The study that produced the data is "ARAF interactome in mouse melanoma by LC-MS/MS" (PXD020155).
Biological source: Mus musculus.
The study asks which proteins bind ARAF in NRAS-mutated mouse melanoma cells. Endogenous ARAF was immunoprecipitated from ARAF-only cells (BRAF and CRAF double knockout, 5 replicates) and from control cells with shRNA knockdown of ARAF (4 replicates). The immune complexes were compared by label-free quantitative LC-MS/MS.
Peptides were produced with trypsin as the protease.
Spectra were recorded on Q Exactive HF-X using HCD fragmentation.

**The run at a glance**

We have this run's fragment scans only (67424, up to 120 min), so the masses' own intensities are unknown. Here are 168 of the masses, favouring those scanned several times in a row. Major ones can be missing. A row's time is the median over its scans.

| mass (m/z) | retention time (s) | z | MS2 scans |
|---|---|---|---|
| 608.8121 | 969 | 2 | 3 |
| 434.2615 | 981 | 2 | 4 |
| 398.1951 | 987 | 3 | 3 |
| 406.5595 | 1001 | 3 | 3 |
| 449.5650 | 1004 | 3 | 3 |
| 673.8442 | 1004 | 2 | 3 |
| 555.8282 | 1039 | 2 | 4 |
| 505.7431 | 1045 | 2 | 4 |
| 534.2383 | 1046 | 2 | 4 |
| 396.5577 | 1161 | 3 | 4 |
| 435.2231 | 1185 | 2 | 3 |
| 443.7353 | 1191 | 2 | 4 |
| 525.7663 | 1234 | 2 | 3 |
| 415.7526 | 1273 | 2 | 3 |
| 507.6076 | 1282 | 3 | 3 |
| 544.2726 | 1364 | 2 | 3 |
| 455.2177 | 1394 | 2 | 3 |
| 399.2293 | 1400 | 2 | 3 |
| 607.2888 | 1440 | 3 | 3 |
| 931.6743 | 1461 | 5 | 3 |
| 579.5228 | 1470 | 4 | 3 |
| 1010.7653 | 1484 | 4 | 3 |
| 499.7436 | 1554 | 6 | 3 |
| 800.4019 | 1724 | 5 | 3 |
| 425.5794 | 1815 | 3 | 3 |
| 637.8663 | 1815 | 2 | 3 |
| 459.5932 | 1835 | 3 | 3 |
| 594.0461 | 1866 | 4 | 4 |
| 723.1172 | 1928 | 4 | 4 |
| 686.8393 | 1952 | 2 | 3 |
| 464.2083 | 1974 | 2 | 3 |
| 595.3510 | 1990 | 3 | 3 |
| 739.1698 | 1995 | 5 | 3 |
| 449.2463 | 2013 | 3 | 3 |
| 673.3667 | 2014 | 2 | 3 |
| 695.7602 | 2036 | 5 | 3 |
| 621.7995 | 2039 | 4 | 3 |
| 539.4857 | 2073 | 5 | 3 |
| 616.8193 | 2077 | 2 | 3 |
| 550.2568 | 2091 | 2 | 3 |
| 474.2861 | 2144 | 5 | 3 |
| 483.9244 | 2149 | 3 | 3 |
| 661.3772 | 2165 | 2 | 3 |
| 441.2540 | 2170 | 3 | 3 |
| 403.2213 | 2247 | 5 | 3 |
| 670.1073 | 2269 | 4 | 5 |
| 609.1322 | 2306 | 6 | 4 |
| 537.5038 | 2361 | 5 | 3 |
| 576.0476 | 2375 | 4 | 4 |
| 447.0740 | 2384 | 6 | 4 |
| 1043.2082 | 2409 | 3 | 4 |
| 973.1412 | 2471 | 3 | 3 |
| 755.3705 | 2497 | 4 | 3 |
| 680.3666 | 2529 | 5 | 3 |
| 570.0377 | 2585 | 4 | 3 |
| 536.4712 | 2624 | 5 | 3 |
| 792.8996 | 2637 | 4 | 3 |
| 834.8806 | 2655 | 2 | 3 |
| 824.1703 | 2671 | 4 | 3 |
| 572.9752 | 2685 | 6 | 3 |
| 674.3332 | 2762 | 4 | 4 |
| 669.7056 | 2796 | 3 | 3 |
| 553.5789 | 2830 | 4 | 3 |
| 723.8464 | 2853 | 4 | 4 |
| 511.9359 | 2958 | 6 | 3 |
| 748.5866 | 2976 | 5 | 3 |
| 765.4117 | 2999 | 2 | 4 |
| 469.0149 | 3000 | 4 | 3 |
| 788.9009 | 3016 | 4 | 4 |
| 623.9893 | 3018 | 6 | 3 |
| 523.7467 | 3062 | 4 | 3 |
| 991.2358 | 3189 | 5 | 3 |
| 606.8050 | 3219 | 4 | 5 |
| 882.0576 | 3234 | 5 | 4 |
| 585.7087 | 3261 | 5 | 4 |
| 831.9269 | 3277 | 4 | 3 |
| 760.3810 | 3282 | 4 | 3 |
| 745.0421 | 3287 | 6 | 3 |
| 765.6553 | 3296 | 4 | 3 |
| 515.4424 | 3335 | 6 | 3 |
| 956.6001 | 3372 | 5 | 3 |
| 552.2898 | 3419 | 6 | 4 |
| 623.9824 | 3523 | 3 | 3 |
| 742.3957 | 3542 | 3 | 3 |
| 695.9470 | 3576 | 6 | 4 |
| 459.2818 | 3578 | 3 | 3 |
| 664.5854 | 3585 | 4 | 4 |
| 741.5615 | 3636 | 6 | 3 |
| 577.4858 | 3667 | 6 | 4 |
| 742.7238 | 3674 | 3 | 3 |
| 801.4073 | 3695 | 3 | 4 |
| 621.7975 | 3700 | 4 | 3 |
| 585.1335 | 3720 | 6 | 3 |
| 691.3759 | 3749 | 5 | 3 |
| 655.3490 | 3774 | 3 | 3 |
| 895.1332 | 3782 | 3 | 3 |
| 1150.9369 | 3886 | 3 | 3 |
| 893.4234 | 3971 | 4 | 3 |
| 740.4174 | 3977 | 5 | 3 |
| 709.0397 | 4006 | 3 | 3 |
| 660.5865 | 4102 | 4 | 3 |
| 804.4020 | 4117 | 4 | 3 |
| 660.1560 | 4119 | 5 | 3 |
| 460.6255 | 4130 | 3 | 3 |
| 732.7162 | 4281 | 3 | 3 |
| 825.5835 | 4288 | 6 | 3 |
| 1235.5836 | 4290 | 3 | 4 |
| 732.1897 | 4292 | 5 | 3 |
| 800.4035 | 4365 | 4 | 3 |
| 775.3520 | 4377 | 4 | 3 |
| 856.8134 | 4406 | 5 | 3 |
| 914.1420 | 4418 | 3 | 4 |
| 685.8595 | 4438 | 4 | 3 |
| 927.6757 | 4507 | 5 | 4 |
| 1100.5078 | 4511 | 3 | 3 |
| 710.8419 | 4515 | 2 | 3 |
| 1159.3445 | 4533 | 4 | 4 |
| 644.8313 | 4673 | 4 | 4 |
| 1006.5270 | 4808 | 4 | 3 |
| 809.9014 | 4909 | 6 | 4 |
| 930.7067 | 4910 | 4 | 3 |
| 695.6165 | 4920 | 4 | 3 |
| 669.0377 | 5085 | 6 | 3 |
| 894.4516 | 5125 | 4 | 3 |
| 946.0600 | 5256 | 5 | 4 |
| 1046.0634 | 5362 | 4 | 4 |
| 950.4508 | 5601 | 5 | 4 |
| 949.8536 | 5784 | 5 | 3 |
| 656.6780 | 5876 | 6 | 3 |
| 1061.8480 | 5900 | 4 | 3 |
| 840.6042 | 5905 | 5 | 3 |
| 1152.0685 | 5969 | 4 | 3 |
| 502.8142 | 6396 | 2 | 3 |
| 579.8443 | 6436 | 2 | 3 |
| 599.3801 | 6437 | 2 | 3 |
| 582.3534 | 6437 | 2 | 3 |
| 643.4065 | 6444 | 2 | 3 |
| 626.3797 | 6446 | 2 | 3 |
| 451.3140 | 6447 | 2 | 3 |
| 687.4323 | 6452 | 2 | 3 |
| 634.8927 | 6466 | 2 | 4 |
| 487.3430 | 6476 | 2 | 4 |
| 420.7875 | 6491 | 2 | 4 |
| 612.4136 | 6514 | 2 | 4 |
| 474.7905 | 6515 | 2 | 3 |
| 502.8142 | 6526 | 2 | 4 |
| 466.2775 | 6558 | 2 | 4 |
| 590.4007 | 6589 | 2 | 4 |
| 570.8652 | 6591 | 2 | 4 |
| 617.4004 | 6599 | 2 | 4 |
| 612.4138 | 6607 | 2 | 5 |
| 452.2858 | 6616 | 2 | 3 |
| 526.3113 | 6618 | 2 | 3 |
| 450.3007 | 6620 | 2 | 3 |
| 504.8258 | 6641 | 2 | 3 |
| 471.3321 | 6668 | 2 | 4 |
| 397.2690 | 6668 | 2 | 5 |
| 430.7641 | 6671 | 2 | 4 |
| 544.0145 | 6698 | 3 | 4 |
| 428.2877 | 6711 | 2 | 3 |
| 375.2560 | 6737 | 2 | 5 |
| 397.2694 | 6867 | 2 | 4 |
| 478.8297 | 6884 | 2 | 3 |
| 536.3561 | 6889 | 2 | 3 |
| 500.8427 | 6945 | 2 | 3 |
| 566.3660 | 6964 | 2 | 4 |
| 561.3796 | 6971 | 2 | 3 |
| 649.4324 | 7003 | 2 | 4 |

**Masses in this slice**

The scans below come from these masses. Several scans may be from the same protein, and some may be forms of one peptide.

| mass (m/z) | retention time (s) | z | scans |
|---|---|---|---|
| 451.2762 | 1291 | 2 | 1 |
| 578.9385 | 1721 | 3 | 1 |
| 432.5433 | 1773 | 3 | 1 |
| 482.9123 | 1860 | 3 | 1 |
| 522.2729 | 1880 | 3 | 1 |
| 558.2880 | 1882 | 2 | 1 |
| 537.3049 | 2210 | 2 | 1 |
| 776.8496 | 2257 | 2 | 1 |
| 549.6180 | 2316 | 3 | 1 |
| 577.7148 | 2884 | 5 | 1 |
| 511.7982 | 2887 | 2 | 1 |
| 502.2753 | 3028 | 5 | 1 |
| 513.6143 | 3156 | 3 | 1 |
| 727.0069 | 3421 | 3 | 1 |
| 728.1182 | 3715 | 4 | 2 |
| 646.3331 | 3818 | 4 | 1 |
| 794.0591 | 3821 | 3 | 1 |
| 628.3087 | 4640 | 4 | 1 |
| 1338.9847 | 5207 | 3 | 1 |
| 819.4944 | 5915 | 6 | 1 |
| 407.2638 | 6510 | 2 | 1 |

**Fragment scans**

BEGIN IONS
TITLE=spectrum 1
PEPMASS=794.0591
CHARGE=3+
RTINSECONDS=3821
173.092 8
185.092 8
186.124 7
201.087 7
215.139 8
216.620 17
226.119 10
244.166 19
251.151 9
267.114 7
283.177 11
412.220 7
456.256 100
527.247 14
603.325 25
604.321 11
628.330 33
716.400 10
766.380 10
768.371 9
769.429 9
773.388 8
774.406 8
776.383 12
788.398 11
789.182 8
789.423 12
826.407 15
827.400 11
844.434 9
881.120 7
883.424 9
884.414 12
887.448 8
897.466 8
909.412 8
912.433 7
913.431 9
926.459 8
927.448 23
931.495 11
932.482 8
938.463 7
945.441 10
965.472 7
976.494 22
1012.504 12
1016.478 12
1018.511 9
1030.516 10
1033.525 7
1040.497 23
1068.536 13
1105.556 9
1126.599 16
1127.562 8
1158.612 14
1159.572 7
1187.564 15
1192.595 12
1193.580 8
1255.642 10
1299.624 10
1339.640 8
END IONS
Fragment ions: 456.256 = y(4), 603.325 = y(5), 716.400 = y(6), 931.495 = y(8), 1105.556 = y(10), 1192.595 = y(11), 1339.640 = y(12), 1030.516 = y(20)(2+), 1040.497 = b(10), 1187.564 = b(11), 909.412 = b(9)-H2O, 1012.504 = a(10), 1159.572 = a(11)
Proposed peptide: YRSASSTSSLFSSSSQLFPPSR at M+1
Confidence: 90%
From: Pumilio homolog 2 (Pum2, Q80U58)

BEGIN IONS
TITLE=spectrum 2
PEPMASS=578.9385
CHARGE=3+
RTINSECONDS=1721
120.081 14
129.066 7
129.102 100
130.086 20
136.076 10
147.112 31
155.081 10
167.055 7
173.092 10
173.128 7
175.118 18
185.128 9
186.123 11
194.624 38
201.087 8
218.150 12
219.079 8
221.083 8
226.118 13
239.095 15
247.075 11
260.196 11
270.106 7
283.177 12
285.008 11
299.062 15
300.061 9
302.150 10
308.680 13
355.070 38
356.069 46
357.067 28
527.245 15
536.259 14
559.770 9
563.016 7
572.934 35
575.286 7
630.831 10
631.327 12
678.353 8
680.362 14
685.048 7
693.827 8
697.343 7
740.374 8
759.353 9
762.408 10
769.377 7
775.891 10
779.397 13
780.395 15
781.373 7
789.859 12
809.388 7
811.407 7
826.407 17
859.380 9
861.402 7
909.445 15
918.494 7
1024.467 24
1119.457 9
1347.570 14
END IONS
Fragment ions: 175.118 = y(1), 194.624 = y(3)(2+), 308.680 = y(5)(2+), 559.770 = y(10)(2+), 201.087 = b(2), 859.380 = b(8), 1119.457 = b(10), 1347.570 = b(12), 693.827 = y(12)-NH3(2+), 759.353 = y(13)-NH3(2+), 173.092 = a(2), 572.934 = parent-H2O(3+)
Proposed peptide: EAMERANGMELDGRR
Confidence: 70%
From: Transformer-2 protein homolog alpha (Tra2a, Q6PFR5), if the peptide is right

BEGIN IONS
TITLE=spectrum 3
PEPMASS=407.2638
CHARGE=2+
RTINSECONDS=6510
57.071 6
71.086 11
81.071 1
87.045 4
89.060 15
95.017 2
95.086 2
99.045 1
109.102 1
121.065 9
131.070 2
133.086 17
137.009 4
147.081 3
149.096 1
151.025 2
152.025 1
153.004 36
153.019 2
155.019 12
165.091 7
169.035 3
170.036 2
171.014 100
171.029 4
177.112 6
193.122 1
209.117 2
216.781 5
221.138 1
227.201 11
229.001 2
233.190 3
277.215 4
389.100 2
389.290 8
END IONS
Fragment ions: no assignments
Proposed peptide: no confident match

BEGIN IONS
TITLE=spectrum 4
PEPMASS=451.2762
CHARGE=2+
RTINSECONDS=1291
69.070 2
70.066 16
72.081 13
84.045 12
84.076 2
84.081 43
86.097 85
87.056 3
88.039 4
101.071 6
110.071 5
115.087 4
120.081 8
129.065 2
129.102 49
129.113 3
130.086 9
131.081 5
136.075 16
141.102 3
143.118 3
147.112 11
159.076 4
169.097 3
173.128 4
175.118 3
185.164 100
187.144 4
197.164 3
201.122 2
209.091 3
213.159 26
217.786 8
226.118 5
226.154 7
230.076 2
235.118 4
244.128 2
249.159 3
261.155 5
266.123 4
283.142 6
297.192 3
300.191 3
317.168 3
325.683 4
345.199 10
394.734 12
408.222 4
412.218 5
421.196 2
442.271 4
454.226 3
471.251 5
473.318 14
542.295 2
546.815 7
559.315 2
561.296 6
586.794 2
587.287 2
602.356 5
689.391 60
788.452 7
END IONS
Fragment ions: 147.112 = y(1), 473.318 = y(4), 602.356 = y(5), 689.391 = y(6), 345.199 = y(6)(2+), 788.452 = y(7), 394.734 = y(7)(2+), 213.159 = b(2), 300.191 = b(3), 129.102 = y(1)-H2O, 130.086 = y(1)-NH3, 185.164 = a(2), 442.271 = parent-H2O(2+), 72.081 = immonium V, 84.045 = immonium E-H2O, 84.081 = immonium K-NH3, 86.097 = immonium L/I, 129.113 = immonium R
Proposed peptide: IVSEIRGK
Confidence: 98%
From: Pumilio homolog 2 (Pum2, Q80U58)

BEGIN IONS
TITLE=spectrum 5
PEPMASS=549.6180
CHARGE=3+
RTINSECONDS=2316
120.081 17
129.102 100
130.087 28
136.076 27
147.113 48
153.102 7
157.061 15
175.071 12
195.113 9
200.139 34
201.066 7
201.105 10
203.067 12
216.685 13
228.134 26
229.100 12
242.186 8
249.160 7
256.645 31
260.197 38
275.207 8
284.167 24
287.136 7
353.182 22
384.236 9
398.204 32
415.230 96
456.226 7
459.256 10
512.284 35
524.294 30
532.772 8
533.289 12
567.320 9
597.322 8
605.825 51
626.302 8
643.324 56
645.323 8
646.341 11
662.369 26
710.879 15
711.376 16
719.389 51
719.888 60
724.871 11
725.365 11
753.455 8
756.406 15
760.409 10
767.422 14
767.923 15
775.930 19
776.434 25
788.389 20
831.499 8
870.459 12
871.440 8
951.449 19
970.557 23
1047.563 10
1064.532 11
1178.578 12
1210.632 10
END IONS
Fragment ions: no assignments
Proposed peptide: not identified

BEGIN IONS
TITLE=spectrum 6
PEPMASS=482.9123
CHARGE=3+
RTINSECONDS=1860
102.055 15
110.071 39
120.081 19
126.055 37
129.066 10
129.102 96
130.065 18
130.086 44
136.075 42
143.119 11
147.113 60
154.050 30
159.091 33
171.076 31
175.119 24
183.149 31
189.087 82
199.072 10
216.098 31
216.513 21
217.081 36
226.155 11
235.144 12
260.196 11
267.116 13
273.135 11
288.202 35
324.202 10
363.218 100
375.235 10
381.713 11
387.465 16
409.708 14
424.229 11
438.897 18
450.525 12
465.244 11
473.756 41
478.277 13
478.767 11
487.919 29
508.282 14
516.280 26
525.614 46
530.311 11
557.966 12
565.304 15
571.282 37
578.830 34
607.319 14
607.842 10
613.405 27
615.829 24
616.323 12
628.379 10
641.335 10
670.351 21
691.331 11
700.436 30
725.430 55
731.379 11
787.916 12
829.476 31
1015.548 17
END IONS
Fragment ions: 147.113 = y(1), 260.196 = y(2), 613.405 = y(5), 700.436 = y(6), 829.476 = y(7), 1015.548 = y(8), 508.282 = y(8)(2+), 565.304 = y(9)(2+), 615.829 = y(10)(2+), 217.081 = b(2), 129.102 = y(1)-H2O, 130.086 = y(1)-NH3, 607.319 = y(10)-NH3(2+), 199.072 = b(2)-H2O, 189.087 = a(2), 102.055 = immonium E, 159.091 = immonium W
Proposed peptide: SETNWESPKQIK
Confidence: 99%
From: Protein LYRIC (Mtdh, Q80WJ7)

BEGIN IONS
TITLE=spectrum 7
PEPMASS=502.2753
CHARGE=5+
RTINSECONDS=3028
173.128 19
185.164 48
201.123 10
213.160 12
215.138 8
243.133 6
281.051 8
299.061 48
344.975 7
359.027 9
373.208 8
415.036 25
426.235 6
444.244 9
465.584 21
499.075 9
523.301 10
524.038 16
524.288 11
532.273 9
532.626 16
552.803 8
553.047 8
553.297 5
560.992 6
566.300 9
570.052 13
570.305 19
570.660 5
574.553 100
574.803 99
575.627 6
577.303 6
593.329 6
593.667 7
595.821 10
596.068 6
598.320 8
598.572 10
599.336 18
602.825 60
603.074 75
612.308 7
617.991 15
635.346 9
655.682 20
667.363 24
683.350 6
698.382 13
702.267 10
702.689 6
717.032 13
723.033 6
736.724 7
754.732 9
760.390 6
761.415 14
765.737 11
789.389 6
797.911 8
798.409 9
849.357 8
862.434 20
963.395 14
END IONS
Fragment ions: no assignments
Proposed peptide: no peptide assigned

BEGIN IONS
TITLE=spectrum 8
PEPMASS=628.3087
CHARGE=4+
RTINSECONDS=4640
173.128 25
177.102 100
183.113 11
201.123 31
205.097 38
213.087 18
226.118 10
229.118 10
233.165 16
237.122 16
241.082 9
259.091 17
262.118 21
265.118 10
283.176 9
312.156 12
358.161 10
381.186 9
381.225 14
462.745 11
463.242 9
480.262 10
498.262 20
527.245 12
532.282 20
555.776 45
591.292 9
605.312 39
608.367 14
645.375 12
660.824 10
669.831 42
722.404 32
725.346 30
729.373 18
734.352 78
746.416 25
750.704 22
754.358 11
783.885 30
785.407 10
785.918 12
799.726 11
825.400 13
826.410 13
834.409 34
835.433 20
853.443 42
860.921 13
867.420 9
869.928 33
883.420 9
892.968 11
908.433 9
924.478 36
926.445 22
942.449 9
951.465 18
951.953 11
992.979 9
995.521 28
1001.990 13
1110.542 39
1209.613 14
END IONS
Fragment ions: 381.225 = y(3), 608.367 = y(5), 722.404 = y(6), 853.443 = y(7), 924.478 = y(8), 462.745 = y(8)(2+), 995.521 = y(9), 498.262 = y(9)(2+), 1110.542 = y(10), 555.776 = y(10)(2+), 1209.613 = y(11), 605.312 = y(11)(2+), 669.831 = y(12)(2+), 734.352 = y(13)(2+), 783.885 = y(14)(2+), 834.409 = y(15)(2+), 869.928 = y(16)(2+), 951.465 = y(17)(2+), 1001.990 = y(18)(2+), 205.097 = b(2), 262.118 = b(3), 660.824 = y(12)-H2O(2+), 725.346 = y(13)-H2O(2+), 860.921 = y(16)-H2O(2+), 942.449 = y(17)-H2O(2+), 992.979 = y(18)-H2O(2+), 591.292 = b(6)-H2O, 754.358 = b(7)-H2O, 825.400 = b(8)-H2O, 926.445 = b(9)-H2O, 177.102 = a(2), 173.128 = internal VT-CO, 183.113 = internal VT-H2O, 201.123 = internal VT, 229.118 = internal VE, 237.122 = internal TY-CO, 241.082 = internal EE-H2O, 259.091 = internal EE, 265.118 = internal TY, 358.161 = internal VEE, 826.410 = b(8)-H2O 13C
Proposed peptide: GFGFVTYATVEEVDAAMNARPHK
Confidence: 99%
From: Heterogeneous nuclear ribonucleoprotein A1 (Hnrnpa1, P49312)

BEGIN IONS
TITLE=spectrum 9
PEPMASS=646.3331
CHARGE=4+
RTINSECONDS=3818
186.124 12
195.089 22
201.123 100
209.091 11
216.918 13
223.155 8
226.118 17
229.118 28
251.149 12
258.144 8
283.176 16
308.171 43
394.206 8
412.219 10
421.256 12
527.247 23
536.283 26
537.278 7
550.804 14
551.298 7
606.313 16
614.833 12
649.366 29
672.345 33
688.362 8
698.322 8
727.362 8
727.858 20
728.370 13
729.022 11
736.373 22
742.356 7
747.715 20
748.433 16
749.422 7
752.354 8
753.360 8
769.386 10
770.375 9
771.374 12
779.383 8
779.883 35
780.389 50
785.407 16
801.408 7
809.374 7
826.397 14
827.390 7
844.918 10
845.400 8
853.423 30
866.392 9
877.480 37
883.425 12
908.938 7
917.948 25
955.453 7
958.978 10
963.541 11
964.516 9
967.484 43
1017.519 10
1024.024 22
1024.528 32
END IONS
Fragment ions: 963.541 = y(8), 550.804 = y(9)(2+), 614.833 = y(10)(2+), 672.345 = y(11)(2+), 736.373 = y(12)(2+), 779.883 = y(13)(2+), 853.423 = y(14)(2+), 917.948 = y(15)(2+), 967.484 = y(16)(2+), 1024.024 = y(17)(2+), 747.715 = y(19)(3+), 785.407 = y(20)(3+), 229.118 = b(2), 536.283 = b(5), 649.366 = b(6), 748.433 = b(7), 877.480 = b(8), 727.362 = b(19)(3+), 258.144 = y(2)-NH3, 606.313 = y(10)-NH3(2+), 727.858 = y(12)-NH3(2+), 771.374 = y(13)-NH3(2+), 844.918 = y(14)-NH3(2+), 908.938 = y(15)-H2O(2+), 958.978 = y(16)-NH3(2+), 201.123 = a(2), 195.089 = internal GH, 223.155 = internal HI-CO, 251.149 = internal HI, 308.171 = internal IGH, 421.256 = internal LIGH, 780.389 = y(13)(2+) 13C, 1024.528 = y(17)(2+) 13C
Proposed peptide: DLIGHIVEFSQDQHGSRFIQQK
Confidence: 99%
From: Pumilio homolog 2 (Pum2, Q80U58)

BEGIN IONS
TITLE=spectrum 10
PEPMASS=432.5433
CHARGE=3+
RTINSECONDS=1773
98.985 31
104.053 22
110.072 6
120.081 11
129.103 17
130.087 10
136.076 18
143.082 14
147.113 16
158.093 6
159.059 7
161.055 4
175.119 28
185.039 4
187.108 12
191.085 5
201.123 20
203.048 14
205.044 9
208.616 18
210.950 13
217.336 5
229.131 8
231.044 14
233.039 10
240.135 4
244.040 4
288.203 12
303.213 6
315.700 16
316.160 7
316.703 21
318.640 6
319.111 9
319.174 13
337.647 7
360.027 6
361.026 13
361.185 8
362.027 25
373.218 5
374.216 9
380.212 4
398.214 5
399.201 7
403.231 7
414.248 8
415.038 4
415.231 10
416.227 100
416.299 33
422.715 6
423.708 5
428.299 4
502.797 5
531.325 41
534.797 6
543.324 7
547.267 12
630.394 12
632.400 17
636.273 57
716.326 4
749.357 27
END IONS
Fragment ions: 175.119 = y(1), 319.174 = y(3), 416.227 = y(4), 208.616 = y(4)(2+), 547.267 = y(5), 636.273 = b(5), 318.640 = b(5)(2+), 749.357 = b(6), 158.093 = y(1)-NH3, 398.214 = y(4)-H2O, 399.201 = y(4)-NH3, 104.053 = immonium M, 136.076 = immonium Y
Proposed peptide: YNRSDIMPSGR
Confidence: 99%
From: Pumilio homolog 2 (Pum2, Q80U58)

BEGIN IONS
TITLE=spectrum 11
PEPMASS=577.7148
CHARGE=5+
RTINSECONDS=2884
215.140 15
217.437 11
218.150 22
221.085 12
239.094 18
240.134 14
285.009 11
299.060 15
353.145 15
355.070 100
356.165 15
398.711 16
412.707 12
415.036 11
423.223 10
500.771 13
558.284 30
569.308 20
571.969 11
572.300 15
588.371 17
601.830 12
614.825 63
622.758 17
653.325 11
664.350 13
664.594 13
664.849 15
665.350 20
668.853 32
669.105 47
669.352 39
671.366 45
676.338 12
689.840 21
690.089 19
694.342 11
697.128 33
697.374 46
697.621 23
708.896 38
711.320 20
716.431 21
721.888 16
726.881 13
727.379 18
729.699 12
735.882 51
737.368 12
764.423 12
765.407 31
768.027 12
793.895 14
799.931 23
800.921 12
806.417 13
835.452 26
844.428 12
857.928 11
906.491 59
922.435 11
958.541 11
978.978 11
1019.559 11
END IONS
Fragment ions: no assignments
Proposed peptide: unassigned

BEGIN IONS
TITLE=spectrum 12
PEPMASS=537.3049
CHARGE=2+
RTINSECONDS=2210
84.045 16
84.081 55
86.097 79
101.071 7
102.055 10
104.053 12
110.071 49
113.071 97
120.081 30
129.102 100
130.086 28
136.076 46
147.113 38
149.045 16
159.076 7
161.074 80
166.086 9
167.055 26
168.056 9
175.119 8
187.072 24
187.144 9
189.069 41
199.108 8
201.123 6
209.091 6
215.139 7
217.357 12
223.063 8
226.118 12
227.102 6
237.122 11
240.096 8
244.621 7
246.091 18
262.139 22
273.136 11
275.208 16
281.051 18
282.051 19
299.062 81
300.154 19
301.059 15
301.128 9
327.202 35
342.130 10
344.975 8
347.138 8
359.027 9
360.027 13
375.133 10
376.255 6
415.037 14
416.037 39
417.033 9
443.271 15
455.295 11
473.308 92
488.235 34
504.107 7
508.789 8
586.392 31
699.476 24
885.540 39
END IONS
Fragment ions: 147.113 = y(1), 275.208 = y(2), 376.255 = y(3), 473.308 = y(4), 586.392 = y(5), 699.476 = y(6), 885.540 = y(8), 443.271 = y(8)(2+), 508.789 = y(9)(2+), 189.069 = b(2), 246.091 = b(3), 375.133 = b(4), 129.102 = y(1)-H2O, 130.086 = y(1)-NH3, 455.295 = y(4)-H2O, 161.074 = a(2), 347.138 = a(4), 300.154 = internal GEL, 327.202 = internal PTK, 84.045 = immonium E-H2O, 84.081 = immonium K-NH3, 86.097 = immonium L/I, 102.055 = immonium E, 104.053 = immonium M
Proposed peptide: GMGELLPTKK
Confidence: 99%
From: Pumilio homolog 2 (Pum2, Q80U58)

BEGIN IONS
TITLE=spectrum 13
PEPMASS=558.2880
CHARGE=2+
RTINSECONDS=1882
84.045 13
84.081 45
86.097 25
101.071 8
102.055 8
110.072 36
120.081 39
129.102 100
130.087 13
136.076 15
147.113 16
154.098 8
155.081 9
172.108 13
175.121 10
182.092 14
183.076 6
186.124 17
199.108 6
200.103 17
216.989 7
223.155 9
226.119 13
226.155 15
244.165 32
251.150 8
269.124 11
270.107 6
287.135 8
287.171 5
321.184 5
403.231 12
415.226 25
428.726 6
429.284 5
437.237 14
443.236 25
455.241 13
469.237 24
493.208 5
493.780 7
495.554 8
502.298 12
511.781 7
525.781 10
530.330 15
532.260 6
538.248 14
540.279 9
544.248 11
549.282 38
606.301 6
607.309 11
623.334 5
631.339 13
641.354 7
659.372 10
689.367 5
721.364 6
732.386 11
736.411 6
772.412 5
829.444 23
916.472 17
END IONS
Fragment ions: 175.121 = y(1), 403.231 = y(3), 502.298 = y(4), 631.339 = y(5), 732.386 = y(6), 829.444 = y(7), 415.226 = y(7)(2+), 916.472 = y(8), 200.103 = b(2), 287.135 = b(3), 182.092 = b(2)-H2O, 183.076 = b(2)-NH3, 269.124 = b(3)-H2O, 270.107 = b(3)-NH3, 101.071 = a(1), 172.108 = a(2), 549.282 = parent-H2O(2+), 84.045 = immonium E-H2O, 102.055 = immonium E
Proposed peptide: QASPTEVVER
Confidence: 99%
From: Pumilio homolog 2 (Pum2, Q80U58)
Likely also present: RTGQPM[Oxidation]IHIYLDKETGKPK (4+), giving 147.113 = y(1), 244.165 = y(2), 429.284 = y(4), 443.236 = b(4), 530.330 = y(5), 659.372 = y(6)

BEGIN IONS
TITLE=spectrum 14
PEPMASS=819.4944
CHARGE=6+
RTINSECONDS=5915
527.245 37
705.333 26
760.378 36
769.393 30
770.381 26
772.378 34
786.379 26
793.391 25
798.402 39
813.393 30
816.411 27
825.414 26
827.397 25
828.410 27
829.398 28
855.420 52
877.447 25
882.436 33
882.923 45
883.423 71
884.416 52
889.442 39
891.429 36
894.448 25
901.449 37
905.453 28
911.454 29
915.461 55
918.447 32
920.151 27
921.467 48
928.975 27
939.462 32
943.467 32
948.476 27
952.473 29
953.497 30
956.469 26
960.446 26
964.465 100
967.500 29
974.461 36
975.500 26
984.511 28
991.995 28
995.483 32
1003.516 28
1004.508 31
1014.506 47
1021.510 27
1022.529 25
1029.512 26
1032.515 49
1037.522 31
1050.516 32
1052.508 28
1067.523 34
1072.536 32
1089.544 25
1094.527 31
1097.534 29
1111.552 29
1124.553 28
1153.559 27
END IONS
Fragment ions: no assignments
Proposed peptide: no peptide assigned

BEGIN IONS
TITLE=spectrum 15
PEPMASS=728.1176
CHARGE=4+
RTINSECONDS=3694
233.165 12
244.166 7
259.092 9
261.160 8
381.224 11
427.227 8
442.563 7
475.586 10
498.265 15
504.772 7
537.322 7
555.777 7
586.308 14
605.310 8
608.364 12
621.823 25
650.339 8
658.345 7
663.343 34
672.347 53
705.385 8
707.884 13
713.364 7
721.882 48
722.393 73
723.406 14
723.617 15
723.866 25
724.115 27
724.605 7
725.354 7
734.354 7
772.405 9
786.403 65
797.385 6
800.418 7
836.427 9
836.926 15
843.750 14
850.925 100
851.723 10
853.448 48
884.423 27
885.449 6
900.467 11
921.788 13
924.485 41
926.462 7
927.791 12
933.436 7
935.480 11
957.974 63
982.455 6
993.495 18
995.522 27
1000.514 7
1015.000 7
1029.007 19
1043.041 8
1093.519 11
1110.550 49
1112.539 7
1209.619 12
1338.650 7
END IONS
Relative to scan 8, the neutral mass is about 399.24 Da heavier. Shared peaks include that scan's y(8), y(9), y(9)(2+), y(10), y(10)(2+), y(11), y(11)(2+) and y(13)(2+).
Fragment ions: 381.224 = y(3), 537.322 = y(4), 608.364 = y(5), 853.448 = y(7), 427.227 = y(7)(2+), 924.485 = y(8), 995.522 = y(9), 498.265 = y(9)(2+), 1110.550 = y(10), 555.777 = y(10)(2+), 1209.619 = y(11), 605.310 = y(11)(2+), 1338.650 = y(12), 734.354 = y(13)(2+), 504.772 = b(9)(2+), 586.308 = b(10)(2+), 621.823 = b(11)(2+), 672.347 = b(12)(2+), 721.882 = b(13)(2+), 786.403 = b(14)(2+), 850.925 = b(15)(2+), 900.467 = b(16)(2+), 957.974 = b(17)(2+), 993.495 = b(18)(2+), 1029.007 = b(19)(2+), 843.750 = b(23)(3+), 921.788 = b(25)(3+), 705.385 = y(6)-NH3, 836.427 = y(7)-NH3, 1093.519 = y(10)-NH3, 725.354 = y(13)-H2O(2+), 663.343 = b(12)-H2O(2+), 713.364 = b(13)-NH3(2+), 723.617 = parent-H2O(4+), 723.866 = parent-NH3(4+), 259.092 = internal EE, 724.115 = parent-NH3(4+) 13C
Proposed peptide: RSRGFGFVTYATVEEVDAAMNARPHK
Confidence: 99%
From: Heterogeneous nuclear ribonucleoprotein A1 (Hnrnpa1, P49312)

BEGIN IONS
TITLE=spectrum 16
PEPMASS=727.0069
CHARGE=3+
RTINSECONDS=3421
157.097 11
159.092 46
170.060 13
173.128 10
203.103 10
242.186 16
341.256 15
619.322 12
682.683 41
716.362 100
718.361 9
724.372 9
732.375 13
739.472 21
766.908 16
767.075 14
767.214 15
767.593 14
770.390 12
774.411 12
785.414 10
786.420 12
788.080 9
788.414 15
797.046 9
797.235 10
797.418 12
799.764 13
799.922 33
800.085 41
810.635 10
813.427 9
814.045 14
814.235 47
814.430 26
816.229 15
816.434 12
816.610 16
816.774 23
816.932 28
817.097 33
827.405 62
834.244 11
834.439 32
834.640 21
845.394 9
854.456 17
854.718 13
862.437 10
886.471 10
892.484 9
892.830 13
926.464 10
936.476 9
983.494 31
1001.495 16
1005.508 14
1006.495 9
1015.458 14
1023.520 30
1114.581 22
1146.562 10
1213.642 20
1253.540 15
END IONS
Fragment ions: 770.390 = y(6), 827.405 = y(7), 926.464 = y(8), 983.494 = y(9), 1146.562 = y(10), 157.097 = b(2), 845.394 = b(8), 1253.540 = b(12), 1015.458 = b(10)-H2O
Proposed peptide: VGTSFSHESTYGVGNFNTFK
Confidence: 90%
From: Vasculin (Gpbp1, Q6NXH3)
Likely also present: LKVLDGIPPPYDK (2+), giving 242.186 = b(2), 341.256 = b(3), 716.362 = y(6), 739.472 = b(7), 886.471 = y(8), 1001.495 = y(9), 1114.581 = y(10), 1213.642 = y(11)

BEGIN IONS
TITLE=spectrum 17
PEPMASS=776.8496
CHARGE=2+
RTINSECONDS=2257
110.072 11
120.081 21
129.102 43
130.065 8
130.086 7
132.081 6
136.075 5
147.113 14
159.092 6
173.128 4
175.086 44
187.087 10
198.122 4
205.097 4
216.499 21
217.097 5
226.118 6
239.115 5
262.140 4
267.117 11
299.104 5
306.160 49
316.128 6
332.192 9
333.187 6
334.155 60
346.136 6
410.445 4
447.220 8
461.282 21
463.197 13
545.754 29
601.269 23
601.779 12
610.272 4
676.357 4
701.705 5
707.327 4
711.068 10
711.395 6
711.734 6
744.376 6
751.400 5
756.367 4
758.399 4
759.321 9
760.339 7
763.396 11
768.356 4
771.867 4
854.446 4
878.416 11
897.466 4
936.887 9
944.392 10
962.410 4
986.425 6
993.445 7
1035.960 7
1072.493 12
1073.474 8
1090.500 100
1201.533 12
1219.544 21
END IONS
Fragment ions: 147.113 = y(1), 332.192 = y(3), 447.220 = y(4), 676.357 = y(6), 763.396 = y(7), 878.416 = y(8), 993.445 = y(9), 1090.500 = y(10), 545.754 = y(10)(2+), 1219.544 = y(11), 610.272 = y(11)(2+), 334.155 = b(2), 463.197 = b(3), 129.102 = y(1)-H2O, 130.086 = y(1)-NH3, 1072.493 = y(10)-H2O, 1073.474 = y(10)-NH3, 1201.533 = y(11)-H2O, 601.269 = y(11)-H2O(2+), 306.160 = a(2), 316.128 = internal WE, 120.081 = immonium F, 159.092 = immonium W
Proposed peptide: FWEPDDSTKDGQK
Confidence: 99%
From: Pumilio homolog 2 (Pum2, Q80U58)

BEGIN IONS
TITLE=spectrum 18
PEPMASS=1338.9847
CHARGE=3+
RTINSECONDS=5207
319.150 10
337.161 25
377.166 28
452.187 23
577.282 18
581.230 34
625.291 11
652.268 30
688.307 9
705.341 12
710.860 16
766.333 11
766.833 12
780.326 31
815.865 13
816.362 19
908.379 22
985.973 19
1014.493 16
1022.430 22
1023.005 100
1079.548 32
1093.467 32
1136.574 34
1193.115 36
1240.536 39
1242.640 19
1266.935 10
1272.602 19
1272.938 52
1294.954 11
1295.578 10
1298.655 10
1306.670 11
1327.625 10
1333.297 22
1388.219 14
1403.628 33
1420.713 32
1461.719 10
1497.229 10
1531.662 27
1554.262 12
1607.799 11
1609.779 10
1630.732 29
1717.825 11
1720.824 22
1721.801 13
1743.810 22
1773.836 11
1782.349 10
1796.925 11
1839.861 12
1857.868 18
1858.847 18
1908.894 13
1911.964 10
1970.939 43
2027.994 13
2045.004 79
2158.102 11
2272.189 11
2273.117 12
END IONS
Fragment ions: no assignments
Proposed peptide: unassigned

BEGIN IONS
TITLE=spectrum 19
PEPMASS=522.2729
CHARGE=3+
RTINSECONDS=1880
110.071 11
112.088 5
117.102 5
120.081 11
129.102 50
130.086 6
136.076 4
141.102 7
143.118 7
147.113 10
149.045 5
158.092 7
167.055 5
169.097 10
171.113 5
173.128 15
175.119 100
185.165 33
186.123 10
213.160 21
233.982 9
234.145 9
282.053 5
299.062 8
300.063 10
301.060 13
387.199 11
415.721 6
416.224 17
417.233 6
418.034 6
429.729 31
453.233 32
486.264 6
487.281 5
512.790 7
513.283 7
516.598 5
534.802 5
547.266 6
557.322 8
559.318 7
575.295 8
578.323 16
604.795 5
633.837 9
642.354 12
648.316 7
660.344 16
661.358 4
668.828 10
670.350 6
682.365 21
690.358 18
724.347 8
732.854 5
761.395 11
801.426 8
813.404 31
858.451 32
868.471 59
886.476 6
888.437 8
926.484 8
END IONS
Relative to scan 10, this peptide measures about 269.19 Da heavier. Shared peaks include that scan's y(1), y(4) and y(5). Moved by the same mass, divided by the ion's charge: that scan's b(5)(2+) to 453.233 (b(7)(2+) here).
Fragment ions: 175.119 = y(1), 416.224 = y(4), 547.266 = y(5), 660.344 = y(6), 648.316 = y(11)(2+), 453.233 = b(7)(2+), 575.295 = b(9)(2+), 158.092 = y(1)-NH3, 888.437 = b(7)-NH3, 516.598 = parent-NH3(3+), 112.088 = immonium R-NH3, 136.076 = immonium Y
Proposed peptide: LRYNRSDIMPSGR
Confidence: 90%
From: Pumilio homolog 2 (Pum2, Q80U58)

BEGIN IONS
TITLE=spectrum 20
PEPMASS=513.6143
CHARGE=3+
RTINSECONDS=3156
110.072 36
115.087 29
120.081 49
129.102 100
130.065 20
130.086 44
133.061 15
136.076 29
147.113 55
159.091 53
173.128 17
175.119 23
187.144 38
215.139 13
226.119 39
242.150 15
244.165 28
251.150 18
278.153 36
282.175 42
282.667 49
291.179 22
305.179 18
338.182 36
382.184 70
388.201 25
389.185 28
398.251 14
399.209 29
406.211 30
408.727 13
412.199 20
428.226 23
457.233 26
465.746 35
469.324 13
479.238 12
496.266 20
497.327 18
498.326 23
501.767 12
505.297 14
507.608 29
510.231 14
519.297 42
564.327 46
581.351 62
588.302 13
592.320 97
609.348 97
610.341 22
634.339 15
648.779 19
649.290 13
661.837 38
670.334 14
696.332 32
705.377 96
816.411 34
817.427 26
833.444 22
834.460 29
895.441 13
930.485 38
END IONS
Fragment ions: 147.113 = y(1), 278.153 = y(2), 406.211 = y(3), 519.297 = y(4), 705.377 = y(5), 833.444 = y(6), 930.485 = y(7), 465.746 = y(7)(2+), 399.209 = b(3), 496.266 = b(4), 609.348 = b(5), 305.179 = b(5)(2+), 834.460 = b(7), 129.102 = y(1)-H2O, 130.086 = y(1)-NH3, 388.201 = y(3)-H2O, 389.185 = y(3)-NH3, 816.411 = y(6)-NH3, 457.233 = y(7)-NH3(2+), 382.184 = b(3)-NH3, 479.238 = b(4)-NH3, 592.320 = b(5)-NH3, 817.427 = b(7)-NH3, 408.727 = b(7)-H2O(2+), 501.767 = b(8)-H2O(2+), 581.351 = a(5), 507.608 = parent-H2O(3+), 226.119 = internal PQ, 242.150 = internal IQ, 412.199 = internal PQW, 159.091 = immonium W
Proposed peptide: QNRPIPQWIQMK
Confidence: 99%
From: Large ribosomal subunit protein eL39-like (Rpl39l, Q9CQD0)

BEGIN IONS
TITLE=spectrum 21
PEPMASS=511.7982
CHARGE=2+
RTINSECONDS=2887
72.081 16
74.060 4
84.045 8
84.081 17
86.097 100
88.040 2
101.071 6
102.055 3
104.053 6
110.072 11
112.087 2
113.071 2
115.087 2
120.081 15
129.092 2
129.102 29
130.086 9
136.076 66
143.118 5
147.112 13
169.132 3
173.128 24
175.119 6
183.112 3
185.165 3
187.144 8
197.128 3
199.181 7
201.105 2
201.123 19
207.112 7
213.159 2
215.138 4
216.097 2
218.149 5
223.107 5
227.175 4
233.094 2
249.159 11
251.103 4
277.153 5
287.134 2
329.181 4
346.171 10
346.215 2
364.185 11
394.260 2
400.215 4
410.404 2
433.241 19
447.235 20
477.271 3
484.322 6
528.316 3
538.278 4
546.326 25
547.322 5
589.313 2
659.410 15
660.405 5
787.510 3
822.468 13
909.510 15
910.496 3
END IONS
Fragment ions: 147.112 = y(1), 218.149 = y(2), 433.241 = y(4), 546.326 = y(5), 659.410 = y(6), 822.468 = y(7), 909.510 = y(8), 201.123 = b(2), 364.185 = b(3), 477.271 = b(4), 129.102 = y(1)-H2O, 130.086 = y(1)-NH3, 329.181 = y(3)-NH3, 528.316 = y(5)-H2O, 183.112 = b(2)-H2O, 346.171 = b(3)-H2O, 173.128 = a(2), 199.181 = internal LL-CO, 216.097 = internal SQ, 223.107 = internal SY-CO, 227.175 = internal LL, 233.094 = internal SY-H2O, 249.159 = internal YL-CO, 251.103 = internal SY, 277.153 = internal YL, 287.134 = internal SQA, 84.045 = immonium Q-NH3, 84.081 = immonium K-NH3, 86.097 = immonium L/I, 101.071 = immonium Q, 136.076 = immonium Y
Proposed peptide: ISYLLSQAK
Confidence: 99%
From: Interferon-activable protein 203 (Ifi203, O35368)

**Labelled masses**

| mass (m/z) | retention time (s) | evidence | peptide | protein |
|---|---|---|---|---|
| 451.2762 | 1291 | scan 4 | IVSEIRGK | Pum2 |
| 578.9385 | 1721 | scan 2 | EAMERANGMELDGRR (uncertain) | Tra2a, if the peptide is right |
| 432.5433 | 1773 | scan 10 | YNRSDIMPSGR | Pum2 |
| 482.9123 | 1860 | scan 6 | SETNWESPKQIK | Mtdh |
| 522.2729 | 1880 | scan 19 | LRYNRSDIMPSGR | Pum2 |
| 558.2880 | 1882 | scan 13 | QASPTEVVER | Pum2 |
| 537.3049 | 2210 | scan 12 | GMGELLPTKK | Pum2 |
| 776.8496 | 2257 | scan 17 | FWEPDDSTKDGQK | Pum2 |
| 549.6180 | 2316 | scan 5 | no label | - |
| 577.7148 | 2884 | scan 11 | no label | - |
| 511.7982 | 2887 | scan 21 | ISYLLSQAK | Ifi203 |
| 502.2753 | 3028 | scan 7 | no label | - |
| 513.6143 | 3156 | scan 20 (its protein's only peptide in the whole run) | QNRPIPQWIQMK | Rpl39l (rests on one peptide) |
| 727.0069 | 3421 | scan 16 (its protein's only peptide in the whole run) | VGTSFSHESTYGVGNFNTFK | Gpbp1 (rests on one peptide) |
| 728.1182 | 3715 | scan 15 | RSRGFGFVTYATVEEVDAAMNARPHK | Hnrnpa1 |
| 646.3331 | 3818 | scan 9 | DLIGHIVEFSQDQHGSRFIQQK | Pum2 |
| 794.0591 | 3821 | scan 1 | YRSASSTSSLFSSSSQLFPPSR at M+1 | Pum2 |
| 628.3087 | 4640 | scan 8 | GFGFVTYATVEEVDAAMNARPHK | Hnrnpa1 |
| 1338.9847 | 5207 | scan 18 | no label | - |
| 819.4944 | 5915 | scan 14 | no label | - |
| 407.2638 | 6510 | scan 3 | no label | - |

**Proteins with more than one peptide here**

- Scans 1, 4, 9, 10, 12, 13, 17 and 19: 8 peptides of Pumilio homolog 2 (Pum2, Q80U58). These scans cover residues 14-36, 179-188, 673-707, 726-747 and 941-948 of its 1066 residues.
- Scans 8 and 15: 2 peptides of Heterogeneous nuclear ribonucleoprotein A1 (Hnrnpa1, P49312). These scans cover residues 53-78 of its 320 residues.